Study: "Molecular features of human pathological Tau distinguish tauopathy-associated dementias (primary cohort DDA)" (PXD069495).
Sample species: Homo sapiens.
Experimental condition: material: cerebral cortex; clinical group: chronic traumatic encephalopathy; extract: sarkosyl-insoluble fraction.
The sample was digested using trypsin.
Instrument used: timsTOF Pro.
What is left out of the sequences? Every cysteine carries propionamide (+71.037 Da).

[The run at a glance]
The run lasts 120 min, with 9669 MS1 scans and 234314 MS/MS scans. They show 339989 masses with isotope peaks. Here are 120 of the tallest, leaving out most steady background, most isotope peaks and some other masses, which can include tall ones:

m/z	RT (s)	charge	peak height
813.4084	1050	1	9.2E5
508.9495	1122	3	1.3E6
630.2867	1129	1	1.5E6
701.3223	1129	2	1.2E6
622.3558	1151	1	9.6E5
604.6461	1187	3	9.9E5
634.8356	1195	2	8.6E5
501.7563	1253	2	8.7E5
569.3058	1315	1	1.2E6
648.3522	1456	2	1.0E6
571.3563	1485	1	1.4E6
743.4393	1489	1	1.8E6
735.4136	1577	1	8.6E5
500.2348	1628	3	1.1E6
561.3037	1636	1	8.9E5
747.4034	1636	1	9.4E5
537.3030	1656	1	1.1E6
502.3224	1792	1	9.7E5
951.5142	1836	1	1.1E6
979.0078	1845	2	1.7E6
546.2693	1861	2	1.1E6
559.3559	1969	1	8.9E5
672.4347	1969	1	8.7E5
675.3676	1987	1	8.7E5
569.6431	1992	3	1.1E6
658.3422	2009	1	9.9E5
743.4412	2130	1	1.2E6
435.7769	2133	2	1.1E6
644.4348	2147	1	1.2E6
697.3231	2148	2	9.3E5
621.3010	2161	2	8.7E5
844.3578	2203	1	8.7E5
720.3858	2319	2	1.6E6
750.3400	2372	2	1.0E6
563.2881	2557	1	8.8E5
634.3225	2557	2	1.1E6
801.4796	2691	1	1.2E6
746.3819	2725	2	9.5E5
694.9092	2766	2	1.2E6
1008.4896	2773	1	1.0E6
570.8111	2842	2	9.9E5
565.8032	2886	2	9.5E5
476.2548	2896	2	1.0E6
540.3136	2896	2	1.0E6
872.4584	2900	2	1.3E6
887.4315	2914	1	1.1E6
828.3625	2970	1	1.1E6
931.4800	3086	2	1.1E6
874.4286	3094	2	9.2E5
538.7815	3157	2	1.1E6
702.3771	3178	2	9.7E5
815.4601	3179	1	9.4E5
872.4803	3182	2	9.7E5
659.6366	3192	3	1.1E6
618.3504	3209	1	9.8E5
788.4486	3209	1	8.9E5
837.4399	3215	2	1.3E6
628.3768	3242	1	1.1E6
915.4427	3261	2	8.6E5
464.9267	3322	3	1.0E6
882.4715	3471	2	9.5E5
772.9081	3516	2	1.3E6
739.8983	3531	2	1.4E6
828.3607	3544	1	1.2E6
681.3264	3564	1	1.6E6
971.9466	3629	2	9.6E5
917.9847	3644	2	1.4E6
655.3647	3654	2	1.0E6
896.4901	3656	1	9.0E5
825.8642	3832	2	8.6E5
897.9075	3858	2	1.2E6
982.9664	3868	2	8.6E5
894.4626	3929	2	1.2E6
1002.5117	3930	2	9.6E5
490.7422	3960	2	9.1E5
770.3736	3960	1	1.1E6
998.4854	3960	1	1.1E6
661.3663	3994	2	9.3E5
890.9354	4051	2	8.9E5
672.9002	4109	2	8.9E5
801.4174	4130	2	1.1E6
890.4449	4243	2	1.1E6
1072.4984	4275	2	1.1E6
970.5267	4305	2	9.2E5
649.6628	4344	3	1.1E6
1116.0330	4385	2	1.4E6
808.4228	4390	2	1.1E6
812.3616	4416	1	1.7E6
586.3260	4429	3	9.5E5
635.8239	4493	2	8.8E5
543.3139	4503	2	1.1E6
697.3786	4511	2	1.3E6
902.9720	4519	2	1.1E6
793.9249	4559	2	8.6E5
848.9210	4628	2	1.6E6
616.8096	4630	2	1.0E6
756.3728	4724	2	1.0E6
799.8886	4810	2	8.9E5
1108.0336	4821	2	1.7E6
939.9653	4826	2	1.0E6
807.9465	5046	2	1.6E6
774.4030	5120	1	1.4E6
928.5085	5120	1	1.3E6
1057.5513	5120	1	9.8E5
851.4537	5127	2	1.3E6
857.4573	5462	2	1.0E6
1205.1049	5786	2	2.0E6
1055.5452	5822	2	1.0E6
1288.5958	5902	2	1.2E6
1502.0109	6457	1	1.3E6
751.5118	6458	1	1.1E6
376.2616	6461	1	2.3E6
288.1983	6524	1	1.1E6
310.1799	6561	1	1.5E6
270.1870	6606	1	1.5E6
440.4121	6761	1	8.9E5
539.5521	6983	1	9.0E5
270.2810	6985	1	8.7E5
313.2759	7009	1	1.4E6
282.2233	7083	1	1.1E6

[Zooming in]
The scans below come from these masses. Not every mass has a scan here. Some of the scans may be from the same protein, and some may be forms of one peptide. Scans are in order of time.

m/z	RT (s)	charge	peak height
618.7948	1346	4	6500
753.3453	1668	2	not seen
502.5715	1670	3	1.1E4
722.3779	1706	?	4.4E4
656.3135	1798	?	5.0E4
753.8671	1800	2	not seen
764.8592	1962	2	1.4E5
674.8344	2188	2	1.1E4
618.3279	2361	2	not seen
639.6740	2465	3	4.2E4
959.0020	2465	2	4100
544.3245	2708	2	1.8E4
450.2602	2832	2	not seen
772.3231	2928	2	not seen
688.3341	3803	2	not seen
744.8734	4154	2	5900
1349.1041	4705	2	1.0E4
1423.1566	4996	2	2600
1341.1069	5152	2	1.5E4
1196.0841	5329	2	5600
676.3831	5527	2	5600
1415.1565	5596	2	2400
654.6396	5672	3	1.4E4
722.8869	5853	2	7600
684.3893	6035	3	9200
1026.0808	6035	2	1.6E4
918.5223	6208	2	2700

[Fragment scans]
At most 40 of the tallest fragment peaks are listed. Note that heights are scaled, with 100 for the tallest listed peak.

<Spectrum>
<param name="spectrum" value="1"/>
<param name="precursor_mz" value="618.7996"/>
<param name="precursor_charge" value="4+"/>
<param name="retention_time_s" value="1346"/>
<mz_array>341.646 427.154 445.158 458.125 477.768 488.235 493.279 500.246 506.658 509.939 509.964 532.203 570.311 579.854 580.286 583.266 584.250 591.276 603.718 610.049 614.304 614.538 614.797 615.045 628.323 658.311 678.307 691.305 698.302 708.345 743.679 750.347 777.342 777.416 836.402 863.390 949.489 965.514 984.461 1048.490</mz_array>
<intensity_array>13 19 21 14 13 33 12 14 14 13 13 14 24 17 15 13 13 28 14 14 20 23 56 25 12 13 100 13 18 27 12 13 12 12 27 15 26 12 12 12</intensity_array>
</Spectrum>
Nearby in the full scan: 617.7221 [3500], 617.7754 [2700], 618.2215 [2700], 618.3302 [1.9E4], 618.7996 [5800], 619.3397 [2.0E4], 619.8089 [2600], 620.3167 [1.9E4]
Annotation: no ion series assigned
Candidates: none found

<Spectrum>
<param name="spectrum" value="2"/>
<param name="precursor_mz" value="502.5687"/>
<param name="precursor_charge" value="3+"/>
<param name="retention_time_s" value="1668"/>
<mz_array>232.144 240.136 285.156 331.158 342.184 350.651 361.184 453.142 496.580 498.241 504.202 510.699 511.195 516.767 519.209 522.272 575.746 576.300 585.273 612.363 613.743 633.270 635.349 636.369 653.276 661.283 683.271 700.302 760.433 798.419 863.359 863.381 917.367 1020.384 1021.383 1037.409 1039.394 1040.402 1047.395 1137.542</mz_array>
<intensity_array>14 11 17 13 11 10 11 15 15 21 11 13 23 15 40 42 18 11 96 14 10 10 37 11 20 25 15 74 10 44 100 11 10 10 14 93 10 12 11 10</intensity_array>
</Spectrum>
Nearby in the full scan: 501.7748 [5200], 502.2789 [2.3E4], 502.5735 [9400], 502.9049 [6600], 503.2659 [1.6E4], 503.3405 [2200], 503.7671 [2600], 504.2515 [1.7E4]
Annotation:
| m/z | ion |
|---|---|
| 232.144 | y2 |
| 361.184 | y3 |
| 498.241 | y4 |
| 585.273 | y5 |
| 700.302 | y6 |
| 350.651 | y6^2+ |
| 863.359 | y7 |
| 1037.409 | y8 |
| 519.209 | y8^2+ |
| 575.746 | y9^2+ |
| 661.283 | y11^2+ |
| 683.271 | y6-NH3 |
| 1020.384 | y8-NH3 |
| 510.699 | y8-NH3^2+ |
| 285.156 | int LGN |
| 453.142 | int CYD |
Candidates: {"ALGNICYDSHEGR": "99%"}
From: Rap1 GTPase-GDP dissociation stimulator 1 (RAP1GDS1, P52306)

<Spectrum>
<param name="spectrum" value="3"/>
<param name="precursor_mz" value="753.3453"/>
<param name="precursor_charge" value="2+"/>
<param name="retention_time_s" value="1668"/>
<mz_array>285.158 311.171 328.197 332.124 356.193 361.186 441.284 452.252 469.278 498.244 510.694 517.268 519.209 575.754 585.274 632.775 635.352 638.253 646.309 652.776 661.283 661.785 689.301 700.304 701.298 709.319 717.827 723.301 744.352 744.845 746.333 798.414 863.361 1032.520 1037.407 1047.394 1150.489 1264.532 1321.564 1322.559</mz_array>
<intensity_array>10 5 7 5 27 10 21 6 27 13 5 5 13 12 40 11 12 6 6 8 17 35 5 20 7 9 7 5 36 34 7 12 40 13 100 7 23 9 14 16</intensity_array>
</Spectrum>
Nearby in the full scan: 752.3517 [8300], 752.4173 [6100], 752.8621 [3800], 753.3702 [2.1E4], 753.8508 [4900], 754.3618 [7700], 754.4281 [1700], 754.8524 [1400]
Same neutral mass as scan 2, in a different charge state and at about the same time. The peaks in common include that scan's y4, y5, y6, y7, y8, y8^2+, y9^2+ and y11^2+.
Annotation:
| m/z | ion |
|---|---|
| 361.186 | y3 |
| 498.244 | y4 |
| 585.274 | y5 |
| 700.304 | y6 |
| 863.361 | y7 |
| 1037.407 | y8 |
| 519.209 | y8^2+ |
| 1150.489 | y9 |
| 575.754 | y9^2+ |
| 1264.532 | y10 |
| 632.775 | y10^2+ |
| 1321.564 | y11 |
| 661.283 | y11^2+ |
| 717.827 | y12^2+ |
| 356.193 | b4 |
| 469.278 | b5 |
| 510.694 | y8-NH3^2+ |
| 652.776 | y11-NH3^2+ |
| 709.319 | y12-NH3^2+ |
| 452.252 | b5-NH3 |
| 328.197 | a4 |
| 441.284 | a5 |
| 285.158 | int LGN |
| 1322.559 | y11 isotope |
Candidates: {"ALGNICYDSHEGR": "99%"}
From: Rap1 GTPase-GDP dissociation stimulator 1 (RAP1GDS1, P52306)

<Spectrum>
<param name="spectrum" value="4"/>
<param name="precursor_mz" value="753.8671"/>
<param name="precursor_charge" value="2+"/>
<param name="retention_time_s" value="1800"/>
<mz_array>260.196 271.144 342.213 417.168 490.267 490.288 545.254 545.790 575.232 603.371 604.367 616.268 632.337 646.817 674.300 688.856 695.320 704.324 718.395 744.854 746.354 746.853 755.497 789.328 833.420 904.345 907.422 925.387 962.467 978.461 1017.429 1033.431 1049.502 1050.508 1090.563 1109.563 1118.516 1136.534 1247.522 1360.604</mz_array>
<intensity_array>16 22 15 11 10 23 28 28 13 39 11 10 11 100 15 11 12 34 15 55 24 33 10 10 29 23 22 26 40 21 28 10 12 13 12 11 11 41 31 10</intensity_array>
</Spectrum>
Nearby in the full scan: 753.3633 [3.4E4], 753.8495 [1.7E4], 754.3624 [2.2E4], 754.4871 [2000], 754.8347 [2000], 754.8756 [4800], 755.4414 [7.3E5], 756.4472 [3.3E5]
Annotation:
| m/z | ion |
|---|---|
| 260.196 | y2 |
| 490.288 | y4 |
| 603.371 | y5 |
| 718.395 | y6 |
| 833.420 | y7 |
| 962.467 | y8 |
| 1090.563 | y9 |
| 545.790 | y9^2+ |
| 646.817 | y11^2+ |
| 704.324 | y12^2+ |
| 417.168 | b4 |
| 545.254 | b5 |
| 674.300 | b6 |
| 789.328 | b7 |
| 904.345 | b8 |
| 1017.429 | b9 |
| 1247.522 | b11 |
| 1360.604 | b12 |
| 695.320 | y12-H2O^2+ |
| 744.854 | parent-H2O^2+ |
Candidates: {"VDSDKEDDITELK": "99%"}
From: Rap1 GTPase-GDP dissociation stimulator 1 (RAP1GDS1, P52306)

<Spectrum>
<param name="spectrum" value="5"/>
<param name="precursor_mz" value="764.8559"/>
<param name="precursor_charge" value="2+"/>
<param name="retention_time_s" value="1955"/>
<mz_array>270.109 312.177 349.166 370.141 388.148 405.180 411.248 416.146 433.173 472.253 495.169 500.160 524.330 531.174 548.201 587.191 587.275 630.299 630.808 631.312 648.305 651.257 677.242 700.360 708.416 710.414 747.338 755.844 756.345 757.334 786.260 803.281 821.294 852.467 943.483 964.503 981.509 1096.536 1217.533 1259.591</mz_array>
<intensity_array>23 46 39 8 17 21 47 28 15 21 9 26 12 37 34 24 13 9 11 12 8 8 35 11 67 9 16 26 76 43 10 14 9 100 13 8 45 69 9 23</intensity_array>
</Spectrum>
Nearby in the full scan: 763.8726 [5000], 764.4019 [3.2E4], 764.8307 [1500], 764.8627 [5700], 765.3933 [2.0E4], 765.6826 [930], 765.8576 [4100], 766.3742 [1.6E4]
Annotation: no ion series assigned
Candidates: unidentified

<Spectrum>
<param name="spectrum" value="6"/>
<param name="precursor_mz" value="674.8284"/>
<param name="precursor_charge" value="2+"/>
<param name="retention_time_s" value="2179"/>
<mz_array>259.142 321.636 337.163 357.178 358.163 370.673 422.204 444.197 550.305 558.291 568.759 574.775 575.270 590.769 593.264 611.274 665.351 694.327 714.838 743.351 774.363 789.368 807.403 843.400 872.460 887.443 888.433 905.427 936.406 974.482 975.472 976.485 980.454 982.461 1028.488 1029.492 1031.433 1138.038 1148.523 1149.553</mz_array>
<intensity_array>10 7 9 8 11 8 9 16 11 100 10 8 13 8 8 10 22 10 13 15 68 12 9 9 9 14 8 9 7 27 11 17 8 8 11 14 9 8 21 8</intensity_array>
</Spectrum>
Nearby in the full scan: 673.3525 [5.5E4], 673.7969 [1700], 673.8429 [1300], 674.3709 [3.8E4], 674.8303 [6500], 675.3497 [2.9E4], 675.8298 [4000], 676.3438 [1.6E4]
Annotation:
| m/z | ion |
|---|---|
| 558.291 | y5 |
| 337.163 | y6^2+ |
| 774.363 | y7 |
| 887.443 | y8 |
| 974.482 | y9 |
| 1148.523 | y10 |
| 574.775 | y10^2+ |
| 444.197 | b4-H2O |
Candidates: {"SLCSITDPANEK": "99%"}
From: Rap1 GTPase-GDP dissociation stimulator 1 (RAP1GDS1, P52306)

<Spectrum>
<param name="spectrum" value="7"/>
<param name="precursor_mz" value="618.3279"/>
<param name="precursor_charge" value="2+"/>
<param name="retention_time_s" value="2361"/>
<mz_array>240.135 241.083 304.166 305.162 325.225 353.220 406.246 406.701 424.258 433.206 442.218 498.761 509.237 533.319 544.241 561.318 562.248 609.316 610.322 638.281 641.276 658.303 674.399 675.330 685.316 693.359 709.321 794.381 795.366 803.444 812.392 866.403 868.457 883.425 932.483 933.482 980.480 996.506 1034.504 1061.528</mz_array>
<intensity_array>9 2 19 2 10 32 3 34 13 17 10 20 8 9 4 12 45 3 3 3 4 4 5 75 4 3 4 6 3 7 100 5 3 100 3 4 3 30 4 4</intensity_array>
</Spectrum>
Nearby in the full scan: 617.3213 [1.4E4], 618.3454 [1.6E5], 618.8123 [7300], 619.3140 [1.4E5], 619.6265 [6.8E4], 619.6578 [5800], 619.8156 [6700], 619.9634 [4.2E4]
Annotation:
| m/z | ion |
|---|---|
| 304.166 | y2 |
| 433.206 | y3 |
| 562.248 | y4 |
| 675.330 | y5 |
| 812.392 | y6 |
| 406.701 | y6^2+ |
| 883.425 | y7 |
| 442.218 | y7^2+ |
| 996.506 | y8 |
| 498.761 | y8^2+ |
| 240.135 | b3 |
| 353.220 | b4 |
| 424.258 | b5 |
| 561.318 | b6 |
| 674.399 | b7 |
| 803.444 | b8 |
| 932.483 | b9 |
| 1061.528 | b10 |
| 544.241 | y4-H2O |
| 658.303 | y5-NH3 |
| 794.381 | y6-H2O |
| 795.366 | y6-NH3 |
| 866.403 | y7-NH3 |
| 406.246 | b5-H2O |
| 325.225 | a4 |
| 533.319 | a6 |
| 609.316 | parent-H2O^2+ |
| 509.237 | int HLEE |
Candidates: {"T[-18.0106]GVLAHLEEER": "85%", "another sequence or form": "15%"}
From: Myosin-11 (MYH11, P35749)

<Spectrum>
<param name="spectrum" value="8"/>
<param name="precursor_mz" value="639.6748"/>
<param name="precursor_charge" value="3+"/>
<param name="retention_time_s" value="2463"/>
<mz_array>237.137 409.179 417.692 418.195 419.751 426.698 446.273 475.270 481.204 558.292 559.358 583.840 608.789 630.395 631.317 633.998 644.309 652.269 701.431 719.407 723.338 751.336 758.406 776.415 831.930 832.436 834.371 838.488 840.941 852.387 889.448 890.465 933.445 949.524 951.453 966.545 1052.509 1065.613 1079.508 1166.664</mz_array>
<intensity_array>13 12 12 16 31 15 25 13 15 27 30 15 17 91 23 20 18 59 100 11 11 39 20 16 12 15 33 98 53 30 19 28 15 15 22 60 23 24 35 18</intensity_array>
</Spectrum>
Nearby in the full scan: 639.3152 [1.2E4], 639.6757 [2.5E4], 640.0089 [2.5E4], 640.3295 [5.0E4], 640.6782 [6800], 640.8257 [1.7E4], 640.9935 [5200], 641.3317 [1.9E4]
Annotation:
| m/z | ion |
|---|---|
| 446.273 | y4 |
| 559.358 | y5 |
| 630.395 | y6 |
| 701.431 | y7 |
| 838.488 | y8 |
| 419.751 | y8^2+ |
| 966.545 | y9 |
| 1065.613 | y10 |
| 1166.664 | y11 |
| 583.840 | y11^2+ |
| 776.415 | y15^2+ |
| 840.941 | y16^2+ |
| 890.465 | y17^2+ |
| 237.137 | b2 |
| 481.204 | b4 |
| 652.269 | b6 |
| 751.336 | b7 |
| 852.387 | b8 |
| 426.698 | b8^2+ |
| 951.453 | b9 |
| 1079.508 | b10 |
| 608.789 | b11^2+ |
| 644.309 | b12^2+ |
| 949.524 | y9-NH3 |
| 475.270 | y9-NH3^2+ |
| 831.930 | y16-H2O^2+ |
| 832.436 | y16-NH3^2+ |
| 834.371 | b8-H2O |
| 417.692 | b8-H2O^2+ |
| 933.445 | b9-H2O |
| 723.338 | a7 |
| 633.998 | parent-NH3^3+ |
Candidates: {"HVEDGNVTVQHAALSALR": "99%"}
From: Rap1 GTPase-GDP dissociation stimulator 1 (RAP1GDS1, P52306)
Likely also present: QVYMSLPQGEK [z=2] - y5 558.292, y7 758.406, y8 889.448, y9 1052.509

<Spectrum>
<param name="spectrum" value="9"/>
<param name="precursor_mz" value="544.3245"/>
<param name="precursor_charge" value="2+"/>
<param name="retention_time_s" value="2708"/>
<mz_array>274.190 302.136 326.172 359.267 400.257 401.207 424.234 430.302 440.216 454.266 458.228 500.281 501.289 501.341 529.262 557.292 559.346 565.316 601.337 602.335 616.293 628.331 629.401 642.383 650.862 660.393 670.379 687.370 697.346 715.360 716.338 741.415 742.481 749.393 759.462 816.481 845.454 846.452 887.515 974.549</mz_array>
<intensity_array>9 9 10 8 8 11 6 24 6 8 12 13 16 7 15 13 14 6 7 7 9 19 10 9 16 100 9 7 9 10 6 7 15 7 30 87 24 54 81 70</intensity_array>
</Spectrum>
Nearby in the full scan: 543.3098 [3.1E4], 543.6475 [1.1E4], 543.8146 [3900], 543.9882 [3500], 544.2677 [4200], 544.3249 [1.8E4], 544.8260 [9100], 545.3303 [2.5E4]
Annotation:
| m/z | ion |
|---|---|
| 359.267 | y3 |
| 430.302 | y4 |
| 559.346 | y5 |
| 660.393 | y6 |
| 759.462 | y7 |
| 816.481 | y8 |
| 887.515 | y9 |
| 974.549 | y10 |
| 642.383 | y6-H2O |
| 302.136 | int TEA |
Candidates: {"LSAGVTEAVLK": "99%"}
From: Rap1 GTPase-GDP dissociation stimulator 1 (RAP1GDS1, P52306)

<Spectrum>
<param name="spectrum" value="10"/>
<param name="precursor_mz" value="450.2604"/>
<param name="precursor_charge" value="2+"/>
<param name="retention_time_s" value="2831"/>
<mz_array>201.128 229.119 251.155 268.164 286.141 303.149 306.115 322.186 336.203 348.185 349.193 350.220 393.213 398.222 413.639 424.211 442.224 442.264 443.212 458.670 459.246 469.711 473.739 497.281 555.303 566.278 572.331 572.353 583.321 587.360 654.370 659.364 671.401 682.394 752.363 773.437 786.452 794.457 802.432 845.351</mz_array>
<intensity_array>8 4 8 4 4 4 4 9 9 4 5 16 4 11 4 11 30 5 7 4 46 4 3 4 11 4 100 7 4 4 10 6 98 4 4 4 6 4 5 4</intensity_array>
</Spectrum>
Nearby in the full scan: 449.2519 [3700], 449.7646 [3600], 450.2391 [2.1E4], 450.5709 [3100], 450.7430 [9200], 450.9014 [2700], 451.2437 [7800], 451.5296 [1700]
Annotation:
| m/z | ion |
|---|---|
| 322.186 | y2 |
| 459.246 | y3 |
| 572.331 | y4 |
| 671.401 | y5 |
| 336.203 | y5^2+ |
| 229.119 | b2 |
| 442.224 | y3-NH3 |
| 555.303 | y4-NH3 |
| 654.370 | y5-NH3 |
| 350.220 | int VLH |
| 398.222 | int LHF |
Candidates: {"DLVLHFR": "99%"}
From: Late secretory pathway protein AVL9 homolog (AVL9, Q8NBF6)

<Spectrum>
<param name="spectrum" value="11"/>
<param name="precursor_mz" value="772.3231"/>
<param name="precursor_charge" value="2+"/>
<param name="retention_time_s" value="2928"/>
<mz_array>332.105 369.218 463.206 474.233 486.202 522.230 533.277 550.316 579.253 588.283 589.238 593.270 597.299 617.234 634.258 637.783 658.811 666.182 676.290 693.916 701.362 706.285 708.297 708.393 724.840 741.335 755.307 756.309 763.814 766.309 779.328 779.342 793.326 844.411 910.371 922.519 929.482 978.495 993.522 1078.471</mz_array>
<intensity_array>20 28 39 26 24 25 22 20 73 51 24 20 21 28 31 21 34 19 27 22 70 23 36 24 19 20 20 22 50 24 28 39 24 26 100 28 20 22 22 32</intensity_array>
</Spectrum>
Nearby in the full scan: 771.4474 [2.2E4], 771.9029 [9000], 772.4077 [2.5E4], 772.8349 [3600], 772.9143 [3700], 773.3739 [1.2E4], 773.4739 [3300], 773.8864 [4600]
Annotation:
| m/z | ion |
|---|---|
| 522.230 | y5 |
| 579.253 | y6 |
| 708.297 | y7 |
| 779.342 | y8 |
| 910.371 | y9 |
| 634.258 | b5 |
| 617.234 | b5-NH3 |
Candidates: {"WADNFMAEGCGGSK": "90%"}
From: Solute carrier family 35 member F6 (SLC35F6, Q8N357)

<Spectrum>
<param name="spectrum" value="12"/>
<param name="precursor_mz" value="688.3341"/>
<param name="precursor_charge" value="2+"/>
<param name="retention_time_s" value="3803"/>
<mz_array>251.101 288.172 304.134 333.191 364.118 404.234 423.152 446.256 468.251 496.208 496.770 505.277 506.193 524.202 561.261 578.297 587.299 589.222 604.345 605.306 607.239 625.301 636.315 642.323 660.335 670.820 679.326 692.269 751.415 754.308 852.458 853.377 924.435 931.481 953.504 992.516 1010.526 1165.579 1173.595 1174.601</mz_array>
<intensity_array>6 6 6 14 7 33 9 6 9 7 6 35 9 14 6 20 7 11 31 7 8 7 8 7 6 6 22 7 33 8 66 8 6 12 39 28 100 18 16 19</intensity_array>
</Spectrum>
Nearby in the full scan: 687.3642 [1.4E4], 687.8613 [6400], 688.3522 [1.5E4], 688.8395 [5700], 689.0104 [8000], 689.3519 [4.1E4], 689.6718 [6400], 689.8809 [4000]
Annotation:
| m/z | ion |
|---|---|
| 333.191 | y2 |
| 404.234 | y3 |
| 505.277 | y4 |
| 604.345 | y5 |
| 751.415 | y6 |
| 852.458 | y7 |
| 953.504 | y8 |
| 1010.526 | y9 |
| 1173.595 | y10 |
| 587.299 | y10^2+ |
| 423.152 | b4 |
| 524.202 | b5 |
| 468.251 | y8-H2O^2+ |
| 992.516 | y9-H2O |
| 496.770 | y9-H2O^2+ |
| 578.297 | y10-H2O^2+ |
| 506.193 | b5-H2O |
| 607.239 | b6-H2O |
| 754.308 | b7-H2O |
| 853.377 | b8-H2O |
| 496.208 | a5 |
| 679.326 | parent-H2O^2+ |
| 1174.601 | y10 isotope |
Candidates: {"SDYGTTFVTAWK": "99%"}
From: Late secretory pathway protein AVL9 homolog (AVL9, Q8NBF6)

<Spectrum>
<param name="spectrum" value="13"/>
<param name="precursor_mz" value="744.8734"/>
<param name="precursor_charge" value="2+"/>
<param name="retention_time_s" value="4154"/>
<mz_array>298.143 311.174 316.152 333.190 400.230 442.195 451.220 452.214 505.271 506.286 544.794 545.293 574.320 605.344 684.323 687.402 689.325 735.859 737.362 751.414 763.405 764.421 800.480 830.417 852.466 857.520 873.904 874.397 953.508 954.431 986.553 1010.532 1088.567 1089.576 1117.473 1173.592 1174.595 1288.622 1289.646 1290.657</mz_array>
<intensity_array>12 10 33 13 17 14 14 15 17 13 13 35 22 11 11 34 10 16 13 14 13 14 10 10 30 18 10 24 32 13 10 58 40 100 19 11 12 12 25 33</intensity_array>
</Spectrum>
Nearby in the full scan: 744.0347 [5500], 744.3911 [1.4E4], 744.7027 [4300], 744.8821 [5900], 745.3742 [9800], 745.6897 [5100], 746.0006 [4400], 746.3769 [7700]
Against scan 12, this peptide measures about 113.08 Da heavier. Recurring here: that scan's y2, y4, y6, y7, y8, y9 and y10.
Annotation:
| m/z | ion |
|---|---|
| 333.190 | y2 |
| 505.271 | y4 |
| 751.414 | y6 |
| 852.466 | y7 |
| 953.508 | y8 |
| 1010.532 | y9 |
| 1173.592 | y10 |
| 1288.622 | y11 |
| 316.152 | b3 |
| 298.143 | b3-H2O |
| 735.859 | parent-H2O^2+ |
| 1174.595 | y10 isotope |
Candidates: {"LSDYGTTFVTAWK": "99%"}
From: Late secretory pathway protein AVL9 homolog (AVL9, Q8NBF6)

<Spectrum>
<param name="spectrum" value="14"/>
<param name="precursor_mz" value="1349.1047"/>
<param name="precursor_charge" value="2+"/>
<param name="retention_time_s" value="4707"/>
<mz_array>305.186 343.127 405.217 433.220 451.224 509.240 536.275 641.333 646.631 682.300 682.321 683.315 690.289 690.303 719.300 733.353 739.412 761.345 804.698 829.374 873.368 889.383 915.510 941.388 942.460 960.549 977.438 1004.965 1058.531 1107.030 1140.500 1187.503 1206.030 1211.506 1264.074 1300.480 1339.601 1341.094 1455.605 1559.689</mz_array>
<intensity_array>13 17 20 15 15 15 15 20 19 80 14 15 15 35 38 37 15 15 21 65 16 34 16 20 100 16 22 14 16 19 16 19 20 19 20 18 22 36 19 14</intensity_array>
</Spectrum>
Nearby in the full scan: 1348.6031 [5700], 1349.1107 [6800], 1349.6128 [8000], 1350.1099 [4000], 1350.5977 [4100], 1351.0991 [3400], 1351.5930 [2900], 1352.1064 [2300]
Annotation:
| m/z | ion |
|---|---|
| 305.186 | y3 |
| 682.300 | y6 |
| 829.374 | y7 |
| 942.460 | y8 |
| 1206.030 | y21^2+ |
| 690.303 | b6 |
| 761.345 | b7 |
| 733.353 | a7 |
| 1339.601 | parent-H2O^2+ |
Candidates: {"AVDFQEAQSYADDNSLLFM[+15.9949]ETSAK selected as M+1": "45%", "AVDFQEAQSYADDN[+0.9840]SLLFM[+15.9949]ETSAK": "25%", "AVDFQEAQ[+0.9840]SYADDNSLLFM[+15.9949]ETSAK": "15%"}
From: Ras-related protein Rab-5A (RAB5A, P20339)

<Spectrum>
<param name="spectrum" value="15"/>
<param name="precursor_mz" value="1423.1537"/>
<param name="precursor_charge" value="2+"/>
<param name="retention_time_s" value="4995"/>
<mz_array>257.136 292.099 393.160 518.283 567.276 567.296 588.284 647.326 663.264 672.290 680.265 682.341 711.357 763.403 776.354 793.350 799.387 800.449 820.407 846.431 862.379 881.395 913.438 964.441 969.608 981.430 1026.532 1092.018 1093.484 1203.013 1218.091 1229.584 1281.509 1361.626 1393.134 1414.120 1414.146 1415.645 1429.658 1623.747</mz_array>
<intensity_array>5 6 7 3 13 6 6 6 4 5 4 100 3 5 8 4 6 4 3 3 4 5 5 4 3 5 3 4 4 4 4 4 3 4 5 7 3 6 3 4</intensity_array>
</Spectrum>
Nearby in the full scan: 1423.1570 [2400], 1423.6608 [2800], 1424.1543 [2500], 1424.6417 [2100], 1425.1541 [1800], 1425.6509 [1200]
Annotation:
| m/z | ion |
|---|---|
| 682.341 | y6 |
| 680.265 | b6 |
| 793.350 | b7 |
| 981.430 | b9 |
| 567.276 | y5-H2O |
| 862.379 | b8-H2O |
| 1414.146 | parent-H2O^2+ |
Candidates: {"TAM[+15.9949]SSWLSTFTTSTSQSLTEPPDEKP": "60%", "another sequence or form": "40%"}
From: Late secretory pathway protein AVL9 homolog (AVL9, Q8NBF6), if the peptide is right

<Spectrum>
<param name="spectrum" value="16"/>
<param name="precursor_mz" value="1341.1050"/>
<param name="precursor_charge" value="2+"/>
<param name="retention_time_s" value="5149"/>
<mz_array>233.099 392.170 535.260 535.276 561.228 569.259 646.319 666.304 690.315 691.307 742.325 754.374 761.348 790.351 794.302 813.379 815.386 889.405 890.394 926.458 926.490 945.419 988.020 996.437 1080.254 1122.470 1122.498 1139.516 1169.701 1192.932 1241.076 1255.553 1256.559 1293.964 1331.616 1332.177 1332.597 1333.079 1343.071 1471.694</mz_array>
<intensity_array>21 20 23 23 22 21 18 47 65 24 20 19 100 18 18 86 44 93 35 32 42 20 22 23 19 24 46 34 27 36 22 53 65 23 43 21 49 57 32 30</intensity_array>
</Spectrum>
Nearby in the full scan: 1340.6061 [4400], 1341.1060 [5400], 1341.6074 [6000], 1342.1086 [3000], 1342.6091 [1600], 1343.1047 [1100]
Annotation:
| m/z | ion |
|---|---|
| 535.276 | y5 |
| 666.304 | y6 |
| 813.379 | y7 |
| 926.458 | y8 |
| 1255.553 | y22^2+ |
| 690.315 | b6 |
| 761.348 | b7 |
| 889.405 | b8 |
| 1139.516 | b10 |
| 1122.470 | b10-NH3 |
| 1331.616 | parent-H2O^2+ |
Candidates: {"AVDFQEAQSYADDNSLLFMETSAK selected as M+1": "45%", "AVDFQEAQSYADDN[+0.9840]SLLFMETSAK": "25%", "AVDFQEAQ[+0.9840]SYADDNSLLFMETSAK": "10%", "another sequence or form": "20%"}
From: Ras-related protein Rab-5A (RAB5A, P20339)

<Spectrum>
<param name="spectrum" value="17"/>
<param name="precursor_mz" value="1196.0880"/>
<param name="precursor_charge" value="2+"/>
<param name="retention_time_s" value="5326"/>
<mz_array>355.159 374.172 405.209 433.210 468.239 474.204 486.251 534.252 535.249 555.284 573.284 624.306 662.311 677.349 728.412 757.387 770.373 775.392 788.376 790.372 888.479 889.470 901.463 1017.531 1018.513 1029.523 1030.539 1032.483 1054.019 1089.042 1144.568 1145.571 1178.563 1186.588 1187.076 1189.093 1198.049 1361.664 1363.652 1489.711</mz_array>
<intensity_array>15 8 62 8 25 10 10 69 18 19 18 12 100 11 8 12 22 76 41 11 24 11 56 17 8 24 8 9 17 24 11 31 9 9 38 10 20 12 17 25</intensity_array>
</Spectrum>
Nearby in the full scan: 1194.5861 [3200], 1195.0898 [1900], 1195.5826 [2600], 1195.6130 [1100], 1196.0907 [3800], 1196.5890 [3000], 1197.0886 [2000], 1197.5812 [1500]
Annotation:
| m/z | ion |
|---|---|
| 405.209 | y3 |
| 534.252 | y4 |
| 662.311 | y5 |
| 775.392 | y6 |
| 888.479 | y7 |
| 1017.531 | y8 |
| 1145.571 | y9 |
| 1361.664 | y11 |
| 1489.711 | y12 |
| 486.251 | b5 |
| 573.284 | b6 |
| 788.376 | b8 |
| 901.463 | b9 |
| 1029.523 | b10 |
| 1144.568 | b11 |
| 757.387 | y6-H2O |
| 355.159 | b4-H2O |
| 468.239 | b5-H2O |
| 555.284 | b6-H2O |
| 770.373 | b8-H2O |
| 1186.588 | parent-H2O^2+ |
| 1187.076 | parent-NH3^2+ |
Candidates: {"DVASLSSQLQDTQELLQEETR selected as M+1": "90%"}
From: Myosin-11 (MYH11, P35749)

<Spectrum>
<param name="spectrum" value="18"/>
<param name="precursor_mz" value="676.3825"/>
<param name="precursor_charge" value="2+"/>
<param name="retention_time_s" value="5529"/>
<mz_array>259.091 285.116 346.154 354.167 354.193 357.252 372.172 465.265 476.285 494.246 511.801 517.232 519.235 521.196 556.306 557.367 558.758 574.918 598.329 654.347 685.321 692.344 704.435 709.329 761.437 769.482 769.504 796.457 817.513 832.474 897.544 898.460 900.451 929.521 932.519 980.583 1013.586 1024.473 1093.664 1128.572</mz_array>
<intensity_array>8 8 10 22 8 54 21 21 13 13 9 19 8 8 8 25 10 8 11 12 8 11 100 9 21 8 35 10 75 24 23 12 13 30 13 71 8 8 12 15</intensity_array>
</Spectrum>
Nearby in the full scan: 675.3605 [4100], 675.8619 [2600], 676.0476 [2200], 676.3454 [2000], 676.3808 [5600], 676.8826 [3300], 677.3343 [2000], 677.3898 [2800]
Annotation:
| m/z | ion |
|---|---|
| 357.252 | y3 |
| 557.367 | y5 |
| 704.435 | y6 |
| 817.513 | y7 |
| 980.583 | y8 |
| 1093.664 | y9 |
| 259.091 | b2 |
| 372.172 | b3 |
| 354.167 | b3-H2O |
| 517.232 | b4-H2O |
Candidates: {"EEIYLFSLPIK": "99%"}
From: Small ribosomal subunit protein uS5 (RPS2, P15880)

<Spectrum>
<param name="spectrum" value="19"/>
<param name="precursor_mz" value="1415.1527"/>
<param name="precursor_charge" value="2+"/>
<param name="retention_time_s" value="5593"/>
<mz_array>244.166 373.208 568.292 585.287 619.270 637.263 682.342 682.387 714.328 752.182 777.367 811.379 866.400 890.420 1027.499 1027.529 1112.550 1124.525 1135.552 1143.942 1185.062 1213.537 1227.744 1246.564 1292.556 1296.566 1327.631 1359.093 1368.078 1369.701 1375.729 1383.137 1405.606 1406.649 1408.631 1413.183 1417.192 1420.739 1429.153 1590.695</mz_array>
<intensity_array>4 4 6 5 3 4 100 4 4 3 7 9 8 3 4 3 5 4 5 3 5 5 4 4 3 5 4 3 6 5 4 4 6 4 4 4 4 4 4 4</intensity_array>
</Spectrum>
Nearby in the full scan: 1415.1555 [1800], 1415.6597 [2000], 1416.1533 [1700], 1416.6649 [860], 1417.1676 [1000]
Annotation:
| m/z | ion |
|---|---|
| 244.166 | y2 |
| 373.208 | y3 |
| 585.287 | y5 |
| 682.342 | y6 |
| 811.379 | y7 |
| 1112.550 | y10 |
| 1327.631 | y12 |
| 777.367 | b7 |
| 1213.537 | b11 |
| 1406.649 | parent-NH3^2+ |
Candidates: {"TAMSSWLSTFTTSTSQSLTEPPDEKP": "90%"}
From: Late secretory pathway protein AVL9 homolog (AVL9, Q8NBF6)

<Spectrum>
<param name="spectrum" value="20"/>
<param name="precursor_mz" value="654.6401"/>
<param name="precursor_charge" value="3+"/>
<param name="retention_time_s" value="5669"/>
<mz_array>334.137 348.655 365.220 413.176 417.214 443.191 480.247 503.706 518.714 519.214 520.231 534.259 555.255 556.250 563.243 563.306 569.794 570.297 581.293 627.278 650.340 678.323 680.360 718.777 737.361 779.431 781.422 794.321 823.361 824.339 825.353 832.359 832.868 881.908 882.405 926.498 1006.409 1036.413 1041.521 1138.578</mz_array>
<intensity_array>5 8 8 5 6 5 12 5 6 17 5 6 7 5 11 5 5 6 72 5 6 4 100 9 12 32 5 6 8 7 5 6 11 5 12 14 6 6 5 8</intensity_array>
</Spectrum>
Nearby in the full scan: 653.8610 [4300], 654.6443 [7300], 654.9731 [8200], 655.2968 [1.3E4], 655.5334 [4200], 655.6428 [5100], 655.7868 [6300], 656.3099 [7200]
Annotation: no ion series assigned
Candidates: unidentified

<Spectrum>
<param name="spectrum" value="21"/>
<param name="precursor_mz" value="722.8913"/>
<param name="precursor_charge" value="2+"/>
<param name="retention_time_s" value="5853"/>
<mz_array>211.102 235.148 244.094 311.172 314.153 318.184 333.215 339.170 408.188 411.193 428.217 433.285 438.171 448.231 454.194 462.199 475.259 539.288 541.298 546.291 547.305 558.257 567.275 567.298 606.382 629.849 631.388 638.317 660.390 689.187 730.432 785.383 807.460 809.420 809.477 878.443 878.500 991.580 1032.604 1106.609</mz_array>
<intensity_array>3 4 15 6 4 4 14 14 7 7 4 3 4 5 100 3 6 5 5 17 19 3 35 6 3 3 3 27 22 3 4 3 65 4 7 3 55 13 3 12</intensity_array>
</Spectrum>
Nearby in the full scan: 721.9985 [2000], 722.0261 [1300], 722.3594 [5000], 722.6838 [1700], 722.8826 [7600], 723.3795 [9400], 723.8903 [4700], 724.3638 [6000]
Annotation:
| m/z | ion |
|---|---|
| 333.215 | y3 |
| 547.305 | y5 |
| 660.390 | y6 |
| 807.460 | y7 |
| 878.500 | y8 |
| 991.580 | y9 |
| 1106.609 | y10 |
| 339.170 | b3 |
| 454.194 | b4 |
| 567.275 | b5 |
| 638.317 | b6 |
| 785.383 | b7 |
| 311.172 | a3 |
| 244.094 | int QD |
| 428.217 | int QDLA |
Candidates: {"[-18.0106]-EVQDLAFLDVVSK": "75%", "another sequence or form": "25%"}
From: Rap1 GTPase-GDP dissociation stimulator 1 (RAP1GDS1, P52306), if the peptide is right

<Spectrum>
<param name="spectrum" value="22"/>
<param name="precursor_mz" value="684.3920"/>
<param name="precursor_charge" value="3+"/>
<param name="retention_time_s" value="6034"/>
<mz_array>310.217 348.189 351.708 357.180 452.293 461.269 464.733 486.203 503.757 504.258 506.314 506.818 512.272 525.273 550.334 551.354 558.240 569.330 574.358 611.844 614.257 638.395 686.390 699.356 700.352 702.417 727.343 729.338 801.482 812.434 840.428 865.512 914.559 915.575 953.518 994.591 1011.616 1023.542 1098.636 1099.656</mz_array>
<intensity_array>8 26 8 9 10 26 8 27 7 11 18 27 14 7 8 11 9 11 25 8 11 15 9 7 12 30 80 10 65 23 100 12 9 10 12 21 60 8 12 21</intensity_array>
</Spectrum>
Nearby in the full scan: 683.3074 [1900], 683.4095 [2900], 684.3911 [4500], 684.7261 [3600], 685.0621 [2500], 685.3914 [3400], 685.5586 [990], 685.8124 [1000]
Annotation:
| m/z | ion |
|---|---|
| 348.189 | y3 |
| 461.269 | y4 |
| 574.358 | y5 |
| 702.417 | y6 |
| 351.708 | y6^2+ |
| 801.482 | y7 |
| 914.559 | y8 |
| 1011.616 | y9 |
| 506.314 | y9^2+ |
| 1098.636 | y10 |
| 727.343 | b7 |
| 840.428 | b8 |
| 953.518 | b9 |
| 994.591 | y9-NH3 |
| 812.434 | a8 |
| 486.203 | int PCVD |
| 551.354 | int PLVQL |
| 614.257 | int PCVDAG |
Candidates: {"IPCVDAGLISPLVQLLNSK": "99%"}
From: Rap1 GTPase-GDP dissociation stimulator 1 (RAP1GDS1, P52306)

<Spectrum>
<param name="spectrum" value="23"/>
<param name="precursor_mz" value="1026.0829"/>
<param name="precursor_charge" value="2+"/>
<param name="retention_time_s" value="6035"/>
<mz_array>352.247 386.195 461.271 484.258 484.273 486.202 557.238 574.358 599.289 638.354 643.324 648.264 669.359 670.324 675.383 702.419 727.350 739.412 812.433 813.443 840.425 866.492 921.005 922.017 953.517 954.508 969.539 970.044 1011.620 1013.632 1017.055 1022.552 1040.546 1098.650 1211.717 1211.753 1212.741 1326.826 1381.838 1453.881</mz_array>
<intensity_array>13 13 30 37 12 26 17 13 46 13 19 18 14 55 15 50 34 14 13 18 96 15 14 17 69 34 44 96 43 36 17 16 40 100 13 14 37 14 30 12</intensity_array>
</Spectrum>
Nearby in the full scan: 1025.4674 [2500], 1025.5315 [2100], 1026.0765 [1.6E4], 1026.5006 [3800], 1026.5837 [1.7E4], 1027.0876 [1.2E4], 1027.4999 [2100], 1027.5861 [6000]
The same neutral mass as scan 22, in a different charge state and at about the same time. The peaks in common include that scan's b7, b8, b9, y4, y5, y6, y9 and y10.
Annotation:
| m/z | ion |
|---|---|
| 461.271 | y4 |
| 574.358 | y5 |
| 702.419 | y6 |
| 1011.620 | y9 |
| 1098.650 | y10 |
| 1211.753 | y11 |
| 1381.838 | y13 |
| 921.005 | y17^2+ |
| 969.539 | y18^2+ |
| 484.258 | b4 |
| 599.289 | b5 |
| 670.324 | b6 |
| 727.350 | b7 |
| 840.425 | b8 |
| 953.517 | b9 |
| 1040.546 | b10 |
| 1022.552 | b10-H2O |
| 812.433 | a8 |
| 486.202 | int PCVD |
| 557.238 | int PCVDA |
| 970.044 | y18^2+ isotope |
Candidates: {"IPCVDAGLISPLVQLLNSK": "99%"}
From: Rap1 GTPase-GDP dissociation stimulator 1 (RAP1GDS1, P52306)

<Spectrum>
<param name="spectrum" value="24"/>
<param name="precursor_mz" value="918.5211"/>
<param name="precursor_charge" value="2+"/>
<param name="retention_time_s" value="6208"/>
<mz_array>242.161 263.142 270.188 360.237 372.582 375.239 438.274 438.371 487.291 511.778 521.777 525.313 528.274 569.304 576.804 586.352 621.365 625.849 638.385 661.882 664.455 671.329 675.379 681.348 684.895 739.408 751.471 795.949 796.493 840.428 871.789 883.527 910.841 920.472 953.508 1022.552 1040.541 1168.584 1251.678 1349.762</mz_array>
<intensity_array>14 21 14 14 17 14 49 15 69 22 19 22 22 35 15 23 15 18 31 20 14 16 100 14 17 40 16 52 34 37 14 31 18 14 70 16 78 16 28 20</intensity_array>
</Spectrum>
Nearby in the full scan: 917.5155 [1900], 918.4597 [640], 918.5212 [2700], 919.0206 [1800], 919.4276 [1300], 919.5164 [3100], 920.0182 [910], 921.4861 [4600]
Compared with scan 23, this peptide measures about 215.12 Da lighter. Recurring here: that scan's b8, b9 and b10. Shifted by that mass: that scan's y6 to 487.291 (y4 here), y9 to 796.493 (y7 here), y10 to 883.527 (y8 here).
Annotation:
| m/z | ion |
|---|---|
| 487.291 | y4 |
| 586.352 | y5 |
| 796.493 | y7 |
| 883.527 | y8 |
| 840.428 | b8 |
| 953.508 | b9 |
| 1040.541 | b10 |
| 1349.762 | b13 |
| 1022.552 | b10-H2O |
| 438.274 | int PLVQ |
Candidates: {"IPCVDAGLISPLVQLLN": "90%"}
From: Rap1 GTPase-GDP dissociation stimulator 1 (RAP1GDS1, P52306)

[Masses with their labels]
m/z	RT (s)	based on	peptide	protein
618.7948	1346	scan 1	no label	-
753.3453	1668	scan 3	ALGNICYDSHEGR	RAP1GDS1
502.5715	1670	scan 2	ALGNICYDSHEGR	RAP1GDS1
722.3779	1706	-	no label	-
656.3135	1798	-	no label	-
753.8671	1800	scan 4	VDSDKEDDITELK	RAP1GDS1
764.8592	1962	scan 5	no label	-
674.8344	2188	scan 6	SLCSITDPANEK	RAP1GDS1
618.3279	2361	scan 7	T[-18.0106]GVLAHLEEER	MYH11
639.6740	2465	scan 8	HVEDGNVTVQHAALSALR	RAP1GDS1
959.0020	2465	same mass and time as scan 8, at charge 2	HVEDGNVTVQHAALSALR	RAP1GDS1
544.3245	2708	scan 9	LSAGVTEAVLK	RAP1GDS1
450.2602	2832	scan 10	DLVLHFR	AVL9
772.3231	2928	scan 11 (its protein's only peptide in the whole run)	WADNFMAEGCGGSK	SLC35F6 (rests on one peptide)
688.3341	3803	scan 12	SDYGTTFVTAWK	AVL9
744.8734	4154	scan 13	LSDYGTTFVTAWK	AVL9
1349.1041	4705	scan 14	AVDFQEAQSYADDNSLLFM[+15.9949]ETSAK selected as M+1 (modification uncertain)	RAB5A
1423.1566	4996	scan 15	TAM[+15.9949]SSWLSTFTTSTSQSLTEPPDEKP (uncertain)	AVL9, if the peptide is right
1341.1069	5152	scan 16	AVDFQEAQSYADDNSLLFMETSAK selected as M+1 (modification uncertain)	RAB5A
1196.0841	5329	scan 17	DVASLSSQLQDTQELLQEETR selected as M+1	MYH11
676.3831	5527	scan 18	EEIYLFSLPIK	RPS2
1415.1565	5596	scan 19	TAMSSWLSTFTTSTSQSLTEPPDEKP	AVL9
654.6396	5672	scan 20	no label	-
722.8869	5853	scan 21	[-18.0106]-EVQDLAFLDVVSK (uncertain)	RAP1GDS1, if the peptide is right
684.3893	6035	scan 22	IPCVDAGLISPLVQLLNSK	RAP1GDS1
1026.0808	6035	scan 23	IPCVDAGLISPLVQLLNSK	RAP1GDS1
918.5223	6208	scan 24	IPCVDAGLISPLVQLLN	RAP1GDS1

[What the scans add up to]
- Scans 2, 3, 4, 6, 8, 9, 22, 23 and 24: 7 peptides of Rap1 GTPase-GDP dissociation stimulator 1 (RAP1GDS1, P52306). These scans cover residues 83-101, 112-124, 142-153, 278-290, 369-386 and 399-409 of its 607 residues. Scan 21 may belong here too.
- Scans 7 and 17: 2 peptides of Myosin-11 (MYH11, P35749). These scans cover residues 772-782 and 1309-1329 of its 1972 residues.
- Scans 10, 12, 13 and 19: 4 peptides of Late secretory pathway protein AVL9 homolog (AVL9, Q8NBF6). These scans cover residues 182-188, 529-541 and 623-648 of its 648 residues. Scan 15 may belong here too.